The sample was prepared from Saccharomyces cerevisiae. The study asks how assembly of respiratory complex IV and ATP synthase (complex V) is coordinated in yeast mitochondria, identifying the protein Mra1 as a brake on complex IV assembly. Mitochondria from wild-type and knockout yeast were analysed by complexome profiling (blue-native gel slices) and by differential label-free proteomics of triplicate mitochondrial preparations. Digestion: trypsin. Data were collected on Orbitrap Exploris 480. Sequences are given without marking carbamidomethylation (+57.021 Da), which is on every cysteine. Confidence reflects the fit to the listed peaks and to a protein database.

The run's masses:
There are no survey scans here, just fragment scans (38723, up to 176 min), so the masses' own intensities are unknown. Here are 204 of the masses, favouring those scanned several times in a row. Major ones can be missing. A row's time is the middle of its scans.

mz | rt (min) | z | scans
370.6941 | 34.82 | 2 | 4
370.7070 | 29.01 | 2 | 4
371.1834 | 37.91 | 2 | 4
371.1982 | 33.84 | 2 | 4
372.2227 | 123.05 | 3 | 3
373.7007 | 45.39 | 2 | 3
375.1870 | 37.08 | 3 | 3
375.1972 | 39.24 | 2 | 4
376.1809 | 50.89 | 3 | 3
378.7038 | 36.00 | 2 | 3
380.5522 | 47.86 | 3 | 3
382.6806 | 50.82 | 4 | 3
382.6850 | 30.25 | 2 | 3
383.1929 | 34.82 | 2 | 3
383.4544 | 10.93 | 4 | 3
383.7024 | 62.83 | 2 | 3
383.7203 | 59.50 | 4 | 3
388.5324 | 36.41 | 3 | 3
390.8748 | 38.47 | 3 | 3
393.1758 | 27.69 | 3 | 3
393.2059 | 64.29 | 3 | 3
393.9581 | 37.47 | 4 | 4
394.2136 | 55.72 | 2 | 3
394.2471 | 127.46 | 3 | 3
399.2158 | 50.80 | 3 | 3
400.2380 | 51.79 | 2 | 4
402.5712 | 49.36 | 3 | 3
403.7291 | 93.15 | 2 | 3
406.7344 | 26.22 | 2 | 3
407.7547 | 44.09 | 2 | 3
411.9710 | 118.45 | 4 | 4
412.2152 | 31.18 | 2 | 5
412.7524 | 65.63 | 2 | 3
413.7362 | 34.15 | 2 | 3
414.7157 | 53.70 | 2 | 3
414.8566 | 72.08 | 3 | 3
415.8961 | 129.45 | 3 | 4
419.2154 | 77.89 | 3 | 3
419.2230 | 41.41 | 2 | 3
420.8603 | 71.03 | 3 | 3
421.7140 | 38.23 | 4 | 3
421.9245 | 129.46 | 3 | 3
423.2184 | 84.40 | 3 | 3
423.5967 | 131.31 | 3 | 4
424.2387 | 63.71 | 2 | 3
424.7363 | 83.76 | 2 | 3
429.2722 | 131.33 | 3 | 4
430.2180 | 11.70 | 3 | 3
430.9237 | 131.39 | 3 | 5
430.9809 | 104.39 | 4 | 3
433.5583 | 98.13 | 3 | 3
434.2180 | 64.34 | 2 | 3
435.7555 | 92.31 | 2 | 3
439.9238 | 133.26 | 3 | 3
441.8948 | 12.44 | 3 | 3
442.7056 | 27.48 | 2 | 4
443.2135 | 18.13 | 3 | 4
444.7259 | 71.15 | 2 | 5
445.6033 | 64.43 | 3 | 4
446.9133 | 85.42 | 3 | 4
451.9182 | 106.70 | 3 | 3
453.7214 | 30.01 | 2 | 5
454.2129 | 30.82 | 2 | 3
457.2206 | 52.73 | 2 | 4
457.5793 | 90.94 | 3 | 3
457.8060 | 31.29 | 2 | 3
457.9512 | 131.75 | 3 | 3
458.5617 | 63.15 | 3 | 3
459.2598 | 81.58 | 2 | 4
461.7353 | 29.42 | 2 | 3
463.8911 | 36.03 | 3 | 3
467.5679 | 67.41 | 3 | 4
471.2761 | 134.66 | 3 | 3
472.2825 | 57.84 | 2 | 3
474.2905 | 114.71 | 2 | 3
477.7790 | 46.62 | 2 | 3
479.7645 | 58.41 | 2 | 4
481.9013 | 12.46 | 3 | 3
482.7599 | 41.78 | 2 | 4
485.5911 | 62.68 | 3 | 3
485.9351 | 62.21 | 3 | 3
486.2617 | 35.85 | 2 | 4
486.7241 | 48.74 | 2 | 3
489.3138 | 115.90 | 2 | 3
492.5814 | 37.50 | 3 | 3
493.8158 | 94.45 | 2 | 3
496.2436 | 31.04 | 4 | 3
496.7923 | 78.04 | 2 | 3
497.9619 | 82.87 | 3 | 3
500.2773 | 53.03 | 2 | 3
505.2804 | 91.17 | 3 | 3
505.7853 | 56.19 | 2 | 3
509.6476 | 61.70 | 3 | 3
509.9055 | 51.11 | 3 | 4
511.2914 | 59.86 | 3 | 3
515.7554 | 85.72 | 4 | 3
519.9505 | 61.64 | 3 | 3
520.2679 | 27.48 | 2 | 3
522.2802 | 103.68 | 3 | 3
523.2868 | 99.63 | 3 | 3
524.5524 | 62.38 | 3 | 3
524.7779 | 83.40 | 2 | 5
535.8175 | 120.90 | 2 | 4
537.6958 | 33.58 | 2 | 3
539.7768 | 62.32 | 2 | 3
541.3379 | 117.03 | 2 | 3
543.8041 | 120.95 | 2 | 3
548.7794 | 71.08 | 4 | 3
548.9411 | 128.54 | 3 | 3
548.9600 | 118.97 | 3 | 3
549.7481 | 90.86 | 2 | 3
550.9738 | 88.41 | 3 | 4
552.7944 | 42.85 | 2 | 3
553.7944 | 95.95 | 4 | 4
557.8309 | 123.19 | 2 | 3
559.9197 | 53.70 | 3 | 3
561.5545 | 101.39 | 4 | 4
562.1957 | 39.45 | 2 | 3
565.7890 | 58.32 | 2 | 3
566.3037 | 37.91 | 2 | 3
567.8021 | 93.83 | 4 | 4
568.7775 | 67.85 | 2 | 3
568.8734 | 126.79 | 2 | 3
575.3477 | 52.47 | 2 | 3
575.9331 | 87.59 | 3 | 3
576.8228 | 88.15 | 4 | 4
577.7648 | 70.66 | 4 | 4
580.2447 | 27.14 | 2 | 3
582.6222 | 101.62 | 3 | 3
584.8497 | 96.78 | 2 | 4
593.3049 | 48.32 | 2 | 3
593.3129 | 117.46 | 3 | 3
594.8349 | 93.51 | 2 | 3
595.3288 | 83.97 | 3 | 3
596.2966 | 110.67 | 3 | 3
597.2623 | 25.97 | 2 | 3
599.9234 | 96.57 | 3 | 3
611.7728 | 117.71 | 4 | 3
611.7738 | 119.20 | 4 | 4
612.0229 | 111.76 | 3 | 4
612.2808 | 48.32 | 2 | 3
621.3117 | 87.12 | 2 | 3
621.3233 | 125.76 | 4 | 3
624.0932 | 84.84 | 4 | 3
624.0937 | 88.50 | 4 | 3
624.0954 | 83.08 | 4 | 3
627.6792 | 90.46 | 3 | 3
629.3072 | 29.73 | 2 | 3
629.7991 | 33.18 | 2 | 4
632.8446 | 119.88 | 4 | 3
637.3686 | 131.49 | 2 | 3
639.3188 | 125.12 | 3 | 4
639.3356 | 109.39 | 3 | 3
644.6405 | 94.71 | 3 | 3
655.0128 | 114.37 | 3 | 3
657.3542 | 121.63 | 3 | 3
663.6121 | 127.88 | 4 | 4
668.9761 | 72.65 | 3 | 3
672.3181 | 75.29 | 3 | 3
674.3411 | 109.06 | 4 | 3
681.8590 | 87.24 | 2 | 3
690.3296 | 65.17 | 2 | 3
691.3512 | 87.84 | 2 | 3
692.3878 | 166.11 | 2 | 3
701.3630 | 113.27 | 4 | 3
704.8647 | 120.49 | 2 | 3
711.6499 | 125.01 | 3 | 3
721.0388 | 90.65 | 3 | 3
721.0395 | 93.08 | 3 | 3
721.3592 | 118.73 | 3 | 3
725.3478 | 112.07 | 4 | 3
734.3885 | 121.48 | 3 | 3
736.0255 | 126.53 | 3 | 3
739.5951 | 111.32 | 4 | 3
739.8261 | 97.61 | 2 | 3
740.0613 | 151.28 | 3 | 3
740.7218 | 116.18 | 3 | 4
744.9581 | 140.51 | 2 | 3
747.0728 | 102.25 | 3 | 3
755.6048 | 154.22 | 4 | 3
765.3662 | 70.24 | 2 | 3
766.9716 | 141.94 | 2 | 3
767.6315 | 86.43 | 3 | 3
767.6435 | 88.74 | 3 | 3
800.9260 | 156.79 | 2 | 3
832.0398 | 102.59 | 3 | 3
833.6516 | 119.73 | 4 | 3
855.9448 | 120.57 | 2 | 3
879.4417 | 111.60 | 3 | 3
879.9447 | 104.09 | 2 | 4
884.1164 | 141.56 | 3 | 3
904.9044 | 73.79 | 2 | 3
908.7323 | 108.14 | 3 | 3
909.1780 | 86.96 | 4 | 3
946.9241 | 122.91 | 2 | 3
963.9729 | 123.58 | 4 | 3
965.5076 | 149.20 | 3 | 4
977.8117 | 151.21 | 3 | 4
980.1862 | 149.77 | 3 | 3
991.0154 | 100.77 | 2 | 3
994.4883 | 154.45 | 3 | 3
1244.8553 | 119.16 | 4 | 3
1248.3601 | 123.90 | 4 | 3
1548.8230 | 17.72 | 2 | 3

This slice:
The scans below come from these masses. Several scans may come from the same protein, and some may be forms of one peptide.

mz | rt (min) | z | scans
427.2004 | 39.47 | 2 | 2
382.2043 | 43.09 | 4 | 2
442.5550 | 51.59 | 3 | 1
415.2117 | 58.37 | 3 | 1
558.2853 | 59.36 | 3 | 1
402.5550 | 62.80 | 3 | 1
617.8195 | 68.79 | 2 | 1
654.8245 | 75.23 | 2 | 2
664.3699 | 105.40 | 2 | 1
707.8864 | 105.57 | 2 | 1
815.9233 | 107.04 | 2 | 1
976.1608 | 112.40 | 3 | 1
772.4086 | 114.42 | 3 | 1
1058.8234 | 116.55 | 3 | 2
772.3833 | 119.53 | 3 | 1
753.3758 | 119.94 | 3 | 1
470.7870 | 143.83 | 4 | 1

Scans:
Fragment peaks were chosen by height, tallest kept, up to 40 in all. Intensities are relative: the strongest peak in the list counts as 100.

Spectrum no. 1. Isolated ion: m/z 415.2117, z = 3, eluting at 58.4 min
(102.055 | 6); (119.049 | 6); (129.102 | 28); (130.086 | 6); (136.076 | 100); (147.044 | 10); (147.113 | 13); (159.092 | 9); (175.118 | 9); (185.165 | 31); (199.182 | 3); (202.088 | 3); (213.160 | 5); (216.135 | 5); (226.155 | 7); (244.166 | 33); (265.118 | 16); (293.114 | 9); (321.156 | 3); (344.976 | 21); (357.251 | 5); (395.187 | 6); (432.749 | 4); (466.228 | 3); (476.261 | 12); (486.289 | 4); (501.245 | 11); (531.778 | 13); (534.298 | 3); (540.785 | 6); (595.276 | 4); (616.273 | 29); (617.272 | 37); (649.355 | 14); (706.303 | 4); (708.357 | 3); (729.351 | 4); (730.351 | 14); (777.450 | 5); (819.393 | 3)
Peak annotations: 147.113 = y1, 244.166 = y2, 357.251 = y3, 486.289 = y4, 649.355 = y5, 777.450 = y6, 432.749 = y7 2+, 476.261 = y8 2+, 540.785 = y9 2+, 293.114 = b2, 595.276 = b5, 129.102 = y1-H2O, 130.086 = y1-NH3, 226.155 = y2-H2O, 531.778 = y9-H2O 2+, 265.118 = a2, 216.135 = int SK, 466.228 = int SSKY, 102.055 = E immonium, 136.076 = Y immonium
Peptide call: YESSKYELPK
Confidence: firm
Not ruled out: nothing close

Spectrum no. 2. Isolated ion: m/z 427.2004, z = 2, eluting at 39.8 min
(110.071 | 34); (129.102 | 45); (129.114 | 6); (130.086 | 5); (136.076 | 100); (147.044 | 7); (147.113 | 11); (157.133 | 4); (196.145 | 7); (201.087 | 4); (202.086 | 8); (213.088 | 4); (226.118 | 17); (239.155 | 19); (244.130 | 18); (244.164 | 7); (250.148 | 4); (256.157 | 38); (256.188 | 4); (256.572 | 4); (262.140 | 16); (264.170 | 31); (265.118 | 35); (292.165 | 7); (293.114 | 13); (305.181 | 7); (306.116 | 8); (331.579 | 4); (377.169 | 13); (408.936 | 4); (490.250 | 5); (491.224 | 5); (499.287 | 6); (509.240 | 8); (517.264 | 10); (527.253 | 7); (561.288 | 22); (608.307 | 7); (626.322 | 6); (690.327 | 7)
Peak annotations: 262.140 = y2, 377.169 = y3, 490.250 = y4, 561.288 = y5, 690.327 = y6, 293.114 = b2, 244.130 = y2-H2O, 265.118 = a2, 201.087 = int EA, 136.076 = Y immonium
Peptide call: YEALDKD
Confidence: firm
Not ruled out: nothing close

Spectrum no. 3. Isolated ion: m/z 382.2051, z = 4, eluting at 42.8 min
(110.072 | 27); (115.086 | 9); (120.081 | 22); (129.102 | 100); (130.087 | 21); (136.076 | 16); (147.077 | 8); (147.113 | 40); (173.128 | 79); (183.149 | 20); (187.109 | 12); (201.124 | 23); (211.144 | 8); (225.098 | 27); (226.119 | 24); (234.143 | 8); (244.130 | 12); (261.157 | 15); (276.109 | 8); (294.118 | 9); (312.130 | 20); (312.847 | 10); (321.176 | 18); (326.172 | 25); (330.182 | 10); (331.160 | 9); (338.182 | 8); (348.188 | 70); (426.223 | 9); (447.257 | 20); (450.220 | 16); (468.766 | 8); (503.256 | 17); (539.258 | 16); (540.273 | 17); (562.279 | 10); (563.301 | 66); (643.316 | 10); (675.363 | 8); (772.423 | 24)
Peak annotations: 147.113 = y1, 261.157 = y2, 348.188 = y3, 447.257 = y4, 562.279 = y5, 675.363 = y6, 338.182 = y6 2+, 772.423 = y7, 312.130 = b3, 539.258 = b5, 426.223 = b8 2+, 540.273 = b10 2+, 129.102 = y1-H2O, 130.087 = y1-NH3, 244.130 = y2-NH3, 330.182 = y3-H2O, 331.160 = y3-NH3, 294.118 = b3-H2O, 147.077 = a2, 183.149 = int PL-CO, 187.109 = int VS, 211.144 = int PL, 225.098 = int SH, 326.172 = int PLD, 110.072 = H immonium
Peptide call: SSHLNSKPLDVSNK
Confidence: firm
Not ruled out: nothing close

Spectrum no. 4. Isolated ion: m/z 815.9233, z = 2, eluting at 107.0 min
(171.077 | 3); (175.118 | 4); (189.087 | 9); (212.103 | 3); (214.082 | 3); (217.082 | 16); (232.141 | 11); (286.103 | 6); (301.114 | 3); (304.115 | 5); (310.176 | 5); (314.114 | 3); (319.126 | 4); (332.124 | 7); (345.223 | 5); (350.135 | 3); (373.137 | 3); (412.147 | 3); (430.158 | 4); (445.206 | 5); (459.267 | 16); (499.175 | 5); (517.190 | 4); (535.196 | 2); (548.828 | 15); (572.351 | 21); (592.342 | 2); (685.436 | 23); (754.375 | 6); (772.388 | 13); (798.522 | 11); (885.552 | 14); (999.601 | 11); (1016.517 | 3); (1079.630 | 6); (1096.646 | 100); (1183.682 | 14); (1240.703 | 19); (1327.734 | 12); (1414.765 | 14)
Peak annotations: 175.118 = y1, 232.141 = y2, 345.223 = y3, 459.267 = y4, 572.351 = y5, 685.436 = y6, 798.522 = y7, 885.552 = y8, 999.601 = y9, 1096.646 = y10, 548.828 = y10 2+, 1183.682 = y11, 592.342 = y11 2+, 1240.703 = y12, 1327.734 = y13, 1414.765 = y14, 217.082 = b2, 304.115 = b3, 535.196 = b6, 1079.630 = y10-NH3, 286.103 = b3-H2O, 373.137 = b4-H2O, 430.158 = b5-H2O, 517.190 = b6-H2O, 189.087 = a2, 212.103 = int PN, 319.126 = int SSGS
Peptide call: SESSGSPNSLLLNIGR
Confidence: firm
Not ruled out: nothing close

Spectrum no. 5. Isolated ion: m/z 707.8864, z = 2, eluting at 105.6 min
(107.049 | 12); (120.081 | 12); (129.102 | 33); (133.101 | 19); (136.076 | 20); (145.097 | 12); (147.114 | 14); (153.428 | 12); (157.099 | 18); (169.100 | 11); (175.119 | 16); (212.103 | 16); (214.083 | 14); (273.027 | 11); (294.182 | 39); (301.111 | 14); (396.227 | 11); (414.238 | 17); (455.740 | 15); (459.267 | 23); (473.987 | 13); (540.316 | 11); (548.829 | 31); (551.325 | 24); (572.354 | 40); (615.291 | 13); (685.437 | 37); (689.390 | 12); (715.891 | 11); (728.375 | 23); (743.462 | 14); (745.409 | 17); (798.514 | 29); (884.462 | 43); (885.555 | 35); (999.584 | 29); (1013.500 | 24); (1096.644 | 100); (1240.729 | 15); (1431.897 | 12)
Relative to scan 4, this peptide measures about 216.07 Da lighter. The peaks in common include scan 4's y4, y5, y6, y7, y8, y9, y10 and y10 2+.
Peak annotations: 175.119 = y1, 459.267 = y4, 572.354 = y5, 685.437 = y6, 798.514 = y7, 885.555 = y8, 999.584 = y9, 1096.644 = y10, 548.829 = y10 2+, 540.316 = y10-NH3 2+, 214.083 = b3-H2O, 301.111 = b4-H2O, 212.103 = int PN
Peptide call: SSGSPNSLLLNIGR
Confidence: firm
Not ruled out: nothing close

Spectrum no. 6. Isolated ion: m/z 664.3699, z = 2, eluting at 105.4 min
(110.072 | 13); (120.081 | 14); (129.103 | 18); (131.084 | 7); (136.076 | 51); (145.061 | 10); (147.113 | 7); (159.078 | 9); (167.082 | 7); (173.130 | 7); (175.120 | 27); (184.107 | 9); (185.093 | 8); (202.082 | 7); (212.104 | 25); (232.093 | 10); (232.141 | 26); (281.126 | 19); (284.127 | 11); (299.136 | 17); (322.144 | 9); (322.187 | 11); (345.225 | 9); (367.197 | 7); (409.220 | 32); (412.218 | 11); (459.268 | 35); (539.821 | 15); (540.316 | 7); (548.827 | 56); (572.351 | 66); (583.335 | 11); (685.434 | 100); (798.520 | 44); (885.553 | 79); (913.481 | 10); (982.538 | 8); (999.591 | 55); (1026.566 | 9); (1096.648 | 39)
Compared with scan 5, the neutral mass is about 87.03 Da lighter. Recurring here: that scan's y4, y5, y6, y7, y8, y9, y10 and y10 2+.
Peak annotations: 175.120 = y1, 232.141 = y2, 345.225 = y3, 459.268 = y4, 572.351 = y5, 685.434 = y6, 798.520 = y7, 885.553 = y8, 999.591 = y9, 1096.648 = y10, 548.827 = y10 2+, 145.061 = b2, 232.093 = b3, 539.821 = y10-H2O 2+, 540.316 = y10-NH3 2+, 583.335 = y11-H2O 2+, 167.082 = int SP-H2O, 184.107 = int PN-CO, 185.093 = int SP, 202.082 = int NS, 212.104 = int PN, 281.126 = int SPN-H2O, 299.136 = int SPN, 412.218 = int PNSL
Peptide call: SGSPNSLLLNIGR
Confidence: firm
Not ruled out: nothing close

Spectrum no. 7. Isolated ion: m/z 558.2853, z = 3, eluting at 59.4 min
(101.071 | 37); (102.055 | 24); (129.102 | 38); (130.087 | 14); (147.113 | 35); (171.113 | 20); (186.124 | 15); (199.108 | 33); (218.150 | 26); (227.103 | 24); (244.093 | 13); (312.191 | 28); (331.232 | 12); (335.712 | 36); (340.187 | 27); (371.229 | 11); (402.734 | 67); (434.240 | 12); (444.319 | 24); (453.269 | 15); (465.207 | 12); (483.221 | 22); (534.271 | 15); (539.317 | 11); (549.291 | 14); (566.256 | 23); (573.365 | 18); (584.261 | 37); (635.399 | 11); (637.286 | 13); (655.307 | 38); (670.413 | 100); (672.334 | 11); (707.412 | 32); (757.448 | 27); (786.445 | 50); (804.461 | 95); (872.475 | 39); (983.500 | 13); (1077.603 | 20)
Peak annotations: 147.113 = y1, 218.150 = y2, 331.232 = y3, 444.319 = y4, 573.365 = y5, 670.413 = y6, 335.712 = y6 2+, 757.448 = y7, 872.475 = y8, 244.093 = b2, 129.102 = y1-H2O, 130.087 = y1-NH3, 983.500 = y9-NH3, 483.221 = b4-H2O, 584.261 = b5-H2O, 655.307 = b6-H2O, 102.055 = a1, 199.108 = int PE-CO, 227.103 = int PE, 340.187 = int PEL, 453.269 = int PELL, 101.071 = Q immonium
Peptide call: Q[Deamidated]NKETAQDSPELLAK
Confidence: tentative
Not ruled out: QN[Deamidated]KETAQDSPELLAK (speculative); QNKETAQ[Deamidated]DSPELLAK (speculative)

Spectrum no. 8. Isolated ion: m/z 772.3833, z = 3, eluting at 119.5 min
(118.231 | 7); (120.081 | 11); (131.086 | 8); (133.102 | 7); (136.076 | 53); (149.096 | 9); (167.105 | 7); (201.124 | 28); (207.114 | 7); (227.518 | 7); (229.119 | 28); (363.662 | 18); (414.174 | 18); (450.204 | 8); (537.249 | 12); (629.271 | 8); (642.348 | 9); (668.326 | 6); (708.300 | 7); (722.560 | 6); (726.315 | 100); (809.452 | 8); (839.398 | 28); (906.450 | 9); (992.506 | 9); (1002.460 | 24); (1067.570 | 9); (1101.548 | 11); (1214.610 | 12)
Peak annotations: 414.174 = y5, 629.271 = y7, 726.315 = y8, 363.662 = y8 2+, 839.398 = y9, 1002.460 = y10, 1101.548 = y11, 229.119 = b2, 642.348 = b6, 1214.610 = b12, 708.300 = y8-H2O, 201.124 = a2, 136.076 = Y immonium
Peptide call: DIAQTLANSSNVVYLPSQHSGGG
Confidence: good
Not ruled out: nothing close

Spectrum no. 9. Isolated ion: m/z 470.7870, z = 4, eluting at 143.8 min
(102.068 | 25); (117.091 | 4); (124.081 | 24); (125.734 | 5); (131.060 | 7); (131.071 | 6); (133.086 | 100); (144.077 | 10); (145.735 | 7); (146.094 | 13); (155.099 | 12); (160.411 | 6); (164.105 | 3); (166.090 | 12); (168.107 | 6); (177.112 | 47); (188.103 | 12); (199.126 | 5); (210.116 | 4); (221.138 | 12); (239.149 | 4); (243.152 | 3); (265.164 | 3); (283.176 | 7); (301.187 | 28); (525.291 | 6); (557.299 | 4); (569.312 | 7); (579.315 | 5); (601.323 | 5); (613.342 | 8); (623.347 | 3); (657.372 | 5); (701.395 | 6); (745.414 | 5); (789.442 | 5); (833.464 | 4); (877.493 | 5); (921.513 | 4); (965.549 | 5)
Peak annotations: none made
Peptide call: no confident match

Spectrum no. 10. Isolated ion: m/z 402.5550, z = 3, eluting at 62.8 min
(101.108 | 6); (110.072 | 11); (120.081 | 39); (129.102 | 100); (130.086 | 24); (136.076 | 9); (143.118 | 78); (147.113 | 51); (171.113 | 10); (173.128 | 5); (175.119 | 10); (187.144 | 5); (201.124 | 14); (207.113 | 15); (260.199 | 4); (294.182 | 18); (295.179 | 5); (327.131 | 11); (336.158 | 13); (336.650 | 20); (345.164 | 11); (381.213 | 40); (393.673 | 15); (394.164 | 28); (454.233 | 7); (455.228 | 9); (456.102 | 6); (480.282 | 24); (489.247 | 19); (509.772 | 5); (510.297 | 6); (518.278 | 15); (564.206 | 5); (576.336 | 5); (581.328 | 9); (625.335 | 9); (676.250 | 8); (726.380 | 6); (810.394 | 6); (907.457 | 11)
Peak annotations: 147.113 = y1, 294.182 = y2, 381.213 = y3, 480.282 = y4, 581.328 = y5, 810.394 = y7, 907.457 = y8, 454.233 = y8 2+, 518.278 = y9 2+, 171.113 = b2, 510.297 = b5, 625.335 = b6, 726.380 = b7, 129.102 = y1-H2O, 130.086 = y1-NH3, 509.772 = y9-NH3 2+, 143.118 = a2, 173.128 = int TV-CO, 201.124 = int TV, 327.131 = int PND, 455.228 = int KPND, 101.108 = K immonium, 120.081 = F immonium
Peptide call: GLKPNDTVSFK
Confidence: firm
Not ruled out: nothing close

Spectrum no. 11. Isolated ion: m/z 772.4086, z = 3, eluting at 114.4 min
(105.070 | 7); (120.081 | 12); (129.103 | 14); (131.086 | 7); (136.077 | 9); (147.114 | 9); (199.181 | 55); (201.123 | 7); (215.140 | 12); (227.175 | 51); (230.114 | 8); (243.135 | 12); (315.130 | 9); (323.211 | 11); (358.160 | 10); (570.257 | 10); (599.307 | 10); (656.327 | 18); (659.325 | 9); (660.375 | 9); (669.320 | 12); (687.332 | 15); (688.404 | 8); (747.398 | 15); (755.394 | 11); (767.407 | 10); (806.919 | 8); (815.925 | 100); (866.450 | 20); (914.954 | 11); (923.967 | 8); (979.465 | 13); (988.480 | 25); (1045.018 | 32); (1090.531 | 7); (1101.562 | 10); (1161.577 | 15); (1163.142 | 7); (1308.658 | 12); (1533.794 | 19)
Peak annotations: 147.114 = y1, 660.375 = y6, 747.398 = y7, 1090.531 = y10, 1161.577 = y11, 1308.658 = y12, 1533.794 = y14, 767.407 = y14 2+, 815.925 = y15 2+, 866.450 = y16 2+, 923.967 = y17 2+, 988.480 = y18 2+, 659.325 = y18 3+, 1045.018 = y19 2+, 1101.562 = y20 2+, 227.175 = b2, 129.103 = y1-H2O, 201.123 = y2-NH3, 806.919 = y15-H2O 2+, 914.954 = y17-H2O 2+, 979.465 = y18-H2O 2+, 199.181 = a2, 215.140 = int LE-CO, 243.135 = int LE, 323.211 = int PPK, 358.160 = int LED, 120.081 = F immonium
Peptide call: ILLEDTPPKFADDLSNSQLAK
Confidence: firm
Not ruled out: nothing close

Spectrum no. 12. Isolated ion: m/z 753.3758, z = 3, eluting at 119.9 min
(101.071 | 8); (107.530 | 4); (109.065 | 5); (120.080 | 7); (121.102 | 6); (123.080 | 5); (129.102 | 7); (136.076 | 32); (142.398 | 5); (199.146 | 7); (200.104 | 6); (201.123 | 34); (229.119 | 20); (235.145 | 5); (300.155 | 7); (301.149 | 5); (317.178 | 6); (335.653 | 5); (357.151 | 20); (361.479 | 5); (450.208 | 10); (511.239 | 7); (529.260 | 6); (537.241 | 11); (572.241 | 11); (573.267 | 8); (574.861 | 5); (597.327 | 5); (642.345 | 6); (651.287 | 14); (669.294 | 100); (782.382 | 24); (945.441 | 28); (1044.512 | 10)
Relative to scan 8, this peptide measures about 57.02 Da lighter. Shared peaks include scan 8's b2 and b6. Shifted by that mass: scan 8's y5 to 357.151 (y4 here), y7 to 572.241 (y6 here), y8 to 669.294 (y7 here), y9 to 782.382 (y8 here), y10 to 945.441 (y9 here).
Peak annotations: 357.151 = y4, 572.241 = y6, 669.294 = y7, 782.382 = y8, 945.441 = y9, 1044.512 = y10, 229.119 = b2, 300.155 = b3, 529.260 = b5, 642.345 = b6, 651.287 = y7-H2O, 201.123 = a2, 199.146 = int VV, 200.104 = int AQ, 301.149 = int AQT, 450.208 = int PSQH, 537.241 = int PSQHS, 101.071 = Q immonium, 136.076 = Y immonium
Peptide call: DIAQTLANSSNVVYLPSQHSGG
Confidence: good
Not ruled out: nothing close

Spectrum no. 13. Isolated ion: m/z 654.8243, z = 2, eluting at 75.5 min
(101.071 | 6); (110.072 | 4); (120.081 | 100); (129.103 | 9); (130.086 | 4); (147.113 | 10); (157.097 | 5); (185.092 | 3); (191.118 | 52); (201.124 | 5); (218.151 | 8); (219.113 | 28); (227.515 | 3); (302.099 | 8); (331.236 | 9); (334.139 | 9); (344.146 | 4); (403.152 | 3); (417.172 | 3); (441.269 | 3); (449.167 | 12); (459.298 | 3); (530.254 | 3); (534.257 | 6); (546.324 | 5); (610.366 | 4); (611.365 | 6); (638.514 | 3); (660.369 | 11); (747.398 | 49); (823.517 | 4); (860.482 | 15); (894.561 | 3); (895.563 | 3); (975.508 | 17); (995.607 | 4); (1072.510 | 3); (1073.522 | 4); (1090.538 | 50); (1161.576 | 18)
Compared with scan 11, the neutral mass is about 1006.57 Da lighter. Shared peaks include that scan's y1, y6, y7, y10 and y11.
Peak annotations: 147.113 = y1, 218.151 = y2, 331.236 = y3, 459.298 = y4, 546.324 = y5, 660.369 = y6, 747.398 = y7, 860.482 = y8, 975.508 = y9, 1090.538 = y10, 1161.576 = y11, 219.113 = b2, 334.139 = b3, 449.167 = b4, 129.103 = y1-H2O, 130.086 = y1-NH3, 201.124 = y2-NH3, 1073.522 = y10-NH3, 191.118 = a2, 302.099 = int ADD, 344.146 = int DDL, 417.172 = int SNSQ, 101.071 = Q immonium, 120.081 = F immonium
Peptide call: FADDLSNSQLAK
Confidence: firm
Not ruled out: nothing close

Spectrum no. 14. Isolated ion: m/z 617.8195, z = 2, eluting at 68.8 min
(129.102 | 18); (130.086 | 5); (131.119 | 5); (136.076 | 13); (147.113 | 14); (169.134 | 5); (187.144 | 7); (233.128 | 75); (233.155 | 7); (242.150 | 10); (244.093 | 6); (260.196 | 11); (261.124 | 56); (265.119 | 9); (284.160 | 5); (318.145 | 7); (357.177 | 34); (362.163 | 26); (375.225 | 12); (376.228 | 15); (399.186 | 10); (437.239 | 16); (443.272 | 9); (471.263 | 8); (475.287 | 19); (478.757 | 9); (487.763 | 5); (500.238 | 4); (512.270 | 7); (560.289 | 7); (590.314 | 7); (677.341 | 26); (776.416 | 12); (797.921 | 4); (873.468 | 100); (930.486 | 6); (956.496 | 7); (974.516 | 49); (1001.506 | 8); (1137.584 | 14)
Peak annotations: 147.113 = y1, 475.287 = y4, 590.314 = y5, 677.341 = y6, 776.416 = y7, 873.468 = y8, 437.239 = y8 2+, 974.516 = y9, 487.763 = y9 2+, 1137.584 = y10, 261.124 = b2, 129.102 = y1-H2O, 130.086 = y1-NH3, 478.757 = y9-H2O 2+, 560.289 = y10-H2O 2+, 233.128 = a2, 265.119 = int YT, 284.160 = int PVS, 399.186 = int PVSD, 512.270 = int PVSDL, 136.076 = Y immonium
Peptide call: PYTPVSDLSQK
Confidence: firm
Not ruled out: nothing close

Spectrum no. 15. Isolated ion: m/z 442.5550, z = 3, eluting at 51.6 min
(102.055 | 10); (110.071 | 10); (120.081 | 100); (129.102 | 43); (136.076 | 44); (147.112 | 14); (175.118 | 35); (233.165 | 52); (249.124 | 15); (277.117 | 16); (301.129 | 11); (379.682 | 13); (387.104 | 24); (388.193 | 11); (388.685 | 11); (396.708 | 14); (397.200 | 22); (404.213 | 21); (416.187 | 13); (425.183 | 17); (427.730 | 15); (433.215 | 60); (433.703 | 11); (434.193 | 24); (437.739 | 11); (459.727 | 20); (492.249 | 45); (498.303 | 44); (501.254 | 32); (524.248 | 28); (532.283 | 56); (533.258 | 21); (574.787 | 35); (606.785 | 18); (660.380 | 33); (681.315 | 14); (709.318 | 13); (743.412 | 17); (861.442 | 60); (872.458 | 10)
Peak annotations: 175.118 = y1, 433.215 = y4, 532.283 = y5, 660.380 = y6, 404.213 = y7 2+, 533.258 = y9 2+, 606.785 = y10 2+, 416.187 = y4-NH3, 743.412 = y7-CH4SO, 872.458 = y8-CH4SO, 459.727 = y8-H2O 2+, 501.254 = y9-CH4SO 2+, 524.248 = y9-H2O 2+, 574.787 = y10-CH4SO 2+, 388.685 = b6-H2O 2+, 233.165 = a2, 249.124 = int FE-CO, 277.117 = int FE, 102.055 = E immonium, 120.081 = F immonium
Peptide call: LFEEM[Oxidation]KVNSGR
Confidence: firm
Not ruled out: nothing close

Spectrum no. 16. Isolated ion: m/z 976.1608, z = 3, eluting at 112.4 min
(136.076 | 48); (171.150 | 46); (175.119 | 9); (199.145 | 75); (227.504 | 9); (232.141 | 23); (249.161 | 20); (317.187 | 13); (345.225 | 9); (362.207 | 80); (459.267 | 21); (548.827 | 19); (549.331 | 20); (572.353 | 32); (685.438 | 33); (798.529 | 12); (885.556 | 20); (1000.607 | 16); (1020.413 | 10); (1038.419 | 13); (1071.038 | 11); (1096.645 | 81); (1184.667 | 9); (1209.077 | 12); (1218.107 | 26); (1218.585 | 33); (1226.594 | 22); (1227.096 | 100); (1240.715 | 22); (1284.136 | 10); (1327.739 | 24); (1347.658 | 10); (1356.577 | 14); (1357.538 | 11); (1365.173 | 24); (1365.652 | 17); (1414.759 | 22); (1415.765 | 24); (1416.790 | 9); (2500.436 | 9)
Compared with scan 4, the neutral mass is about 1295.63 Da heavier. Shared peaks include scan 4's y6, y7, y8, y10, y10 2+, y12, y13 and y14.
Peak annotations: 175.119 = y1, 232.141 = y2, 345.225 = y3, 459.267 = y4, 685.438 = y6, 798.529 = y7, 885.556 = y8, 1096.645 = y10, 548.827 = y10 2+, 1240.715 = y12, 1327.739 = y13, 1414.759 = y14, 1226.594 = y25 2+, 199.145 = b2, 362.207 = b3, 572.353 = b5, 1365.652 = b14-H2O, 171.150 = a2, 136.076 = Y immonium, 549.331 = y10 2+ isotope, 1415.765 = y14 isotope
Peptide call: VVYLPSQHSGGGNSESSGSPNSLLLNIGR
Confidence: firm
Not ruled out: nothing close

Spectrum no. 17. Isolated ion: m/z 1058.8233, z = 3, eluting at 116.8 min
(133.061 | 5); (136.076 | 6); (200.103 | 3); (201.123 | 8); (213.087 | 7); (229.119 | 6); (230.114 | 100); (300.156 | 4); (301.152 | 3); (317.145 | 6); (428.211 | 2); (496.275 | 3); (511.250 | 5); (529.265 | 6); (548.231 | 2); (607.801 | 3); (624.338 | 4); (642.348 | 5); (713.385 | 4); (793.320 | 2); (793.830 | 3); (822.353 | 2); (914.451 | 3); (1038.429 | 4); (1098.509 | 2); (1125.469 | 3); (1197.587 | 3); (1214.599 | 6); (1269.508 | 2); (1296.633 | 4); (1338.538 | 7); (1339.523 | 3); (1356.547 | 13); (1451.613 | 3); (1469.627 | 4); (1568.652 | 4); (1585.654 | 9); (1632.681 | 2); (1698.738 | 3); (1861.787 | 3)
Relative to scan 8, this peptide measures about 859.32 Da heavier. Shared peaks include that scan's b2, b6 and b12. Moved by the same mass, divided by the ion's charge: that scan's y8 to 1585.654 (y17 here), y8 2+ to 793.320 (y17 2+ here), y9 to 1698.738 (y18 here), y10 to 1861.787 (y19 here).
Peak annotations: 133.061 = y1, 230.114 = y2, 317.145 = y3, 548.231 = y6, 1585.654 = y17, 793.320 = y17 2+, 1698.738 = y18, 1861.787 = y19, 229.119 = b2, 300.156 = b3, 428.211 = b4, 529.265 = b5, 642.348 = b6, 713.385 = b7, 914.451 = b9, 1214.599 = b12, 213.087 = y2-NH3, 511.250 = b5-H2O, 624.338 = b6-H2O, 1098.509 = b11-NH3, 1197.587 = b12-NH3, 1296.633 = b13-NH3, 201.123 = a2, 200.103 = int AQ, 301.152 = int AQT, 136.076 = Y immonium
Peptide call: DIAQTLANSSNVVYLPSQHSGGGNSESSGSPN
Confidence: good
Not ruled out: nothing close

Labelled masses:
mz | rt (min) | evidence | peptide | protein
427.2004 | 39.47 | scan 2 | YEALDKD | CBP3
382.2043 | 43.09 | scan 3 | SSHLNSKPLDVSNK | CBP3
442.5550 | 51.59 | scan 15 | LFEEM[Oxidation]KVNSGR | CBP3
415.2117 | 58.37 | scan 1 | YESSKYELPK | CBP3
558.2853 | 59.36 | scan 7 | Q[Deamidated]NKETAQDSPELLAK (uncertain) | CBP3
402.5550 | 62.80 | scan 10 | GLKPNDTVSFK | MCR1
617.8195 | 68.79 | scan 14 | PYTPVSDLSQK | MCR1
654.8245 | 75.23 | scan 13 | FADDLSNSQLAK | COX20
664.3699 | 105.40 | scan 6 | SGSPNSLLLNIGR | PHB1
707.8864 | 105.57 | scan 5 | SSGSPNSLLLNIGR | PHB1
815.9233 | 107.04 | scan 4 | SESSGSPNSLLLNIGR | PHB1
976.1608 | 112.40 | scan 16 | VVYLPSQHSGGGNSESSGSPNSLLLNIGR | PHB1
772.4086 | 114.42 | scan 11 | ILLEDTPPKFADDLSNSQLAK | COX20
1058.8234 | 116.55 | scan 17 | DIAQTLANSSNVVYLPSQHSGGGNSESSGSPN | PHB1
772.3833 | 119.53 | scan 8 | DIAQTLANSSNVVYLPSQHSGGG | PHB1
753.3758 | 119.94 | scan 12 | DIAQTLANSSNVVYLPSQHSGG | PHB1
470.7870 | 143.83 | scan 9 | unlabelled | -

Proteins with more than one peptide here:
- Scans 1, 2, 3, 7 and 15: 5 peptides of Protein CBP3, mitochondrial (CBP3, P21560). These scans cover residues 36-64, 81-90, 198-208 and 314-320 of its 335 residues.
- Scans 4, 5, 6, 8, 12, 16 and 17: 7 peptides of Prohibitin-1 (PHB1, P40961). These scans cover residues 248-287 of its 287 residues.
- Scans 10 and 14: 2 peptides of NADH-cytochrome b5 reductase 2 (MCR1, P36060). These scans cover residues 105-115 and 136-146 of its 302 residues.
- Scans 11 and 13: 2 peptides of Cytochrome c oxidase assembly protein COX20, mitochondrial (COX20, Q04935). These scans cover residues 38-58 of its 205 residues.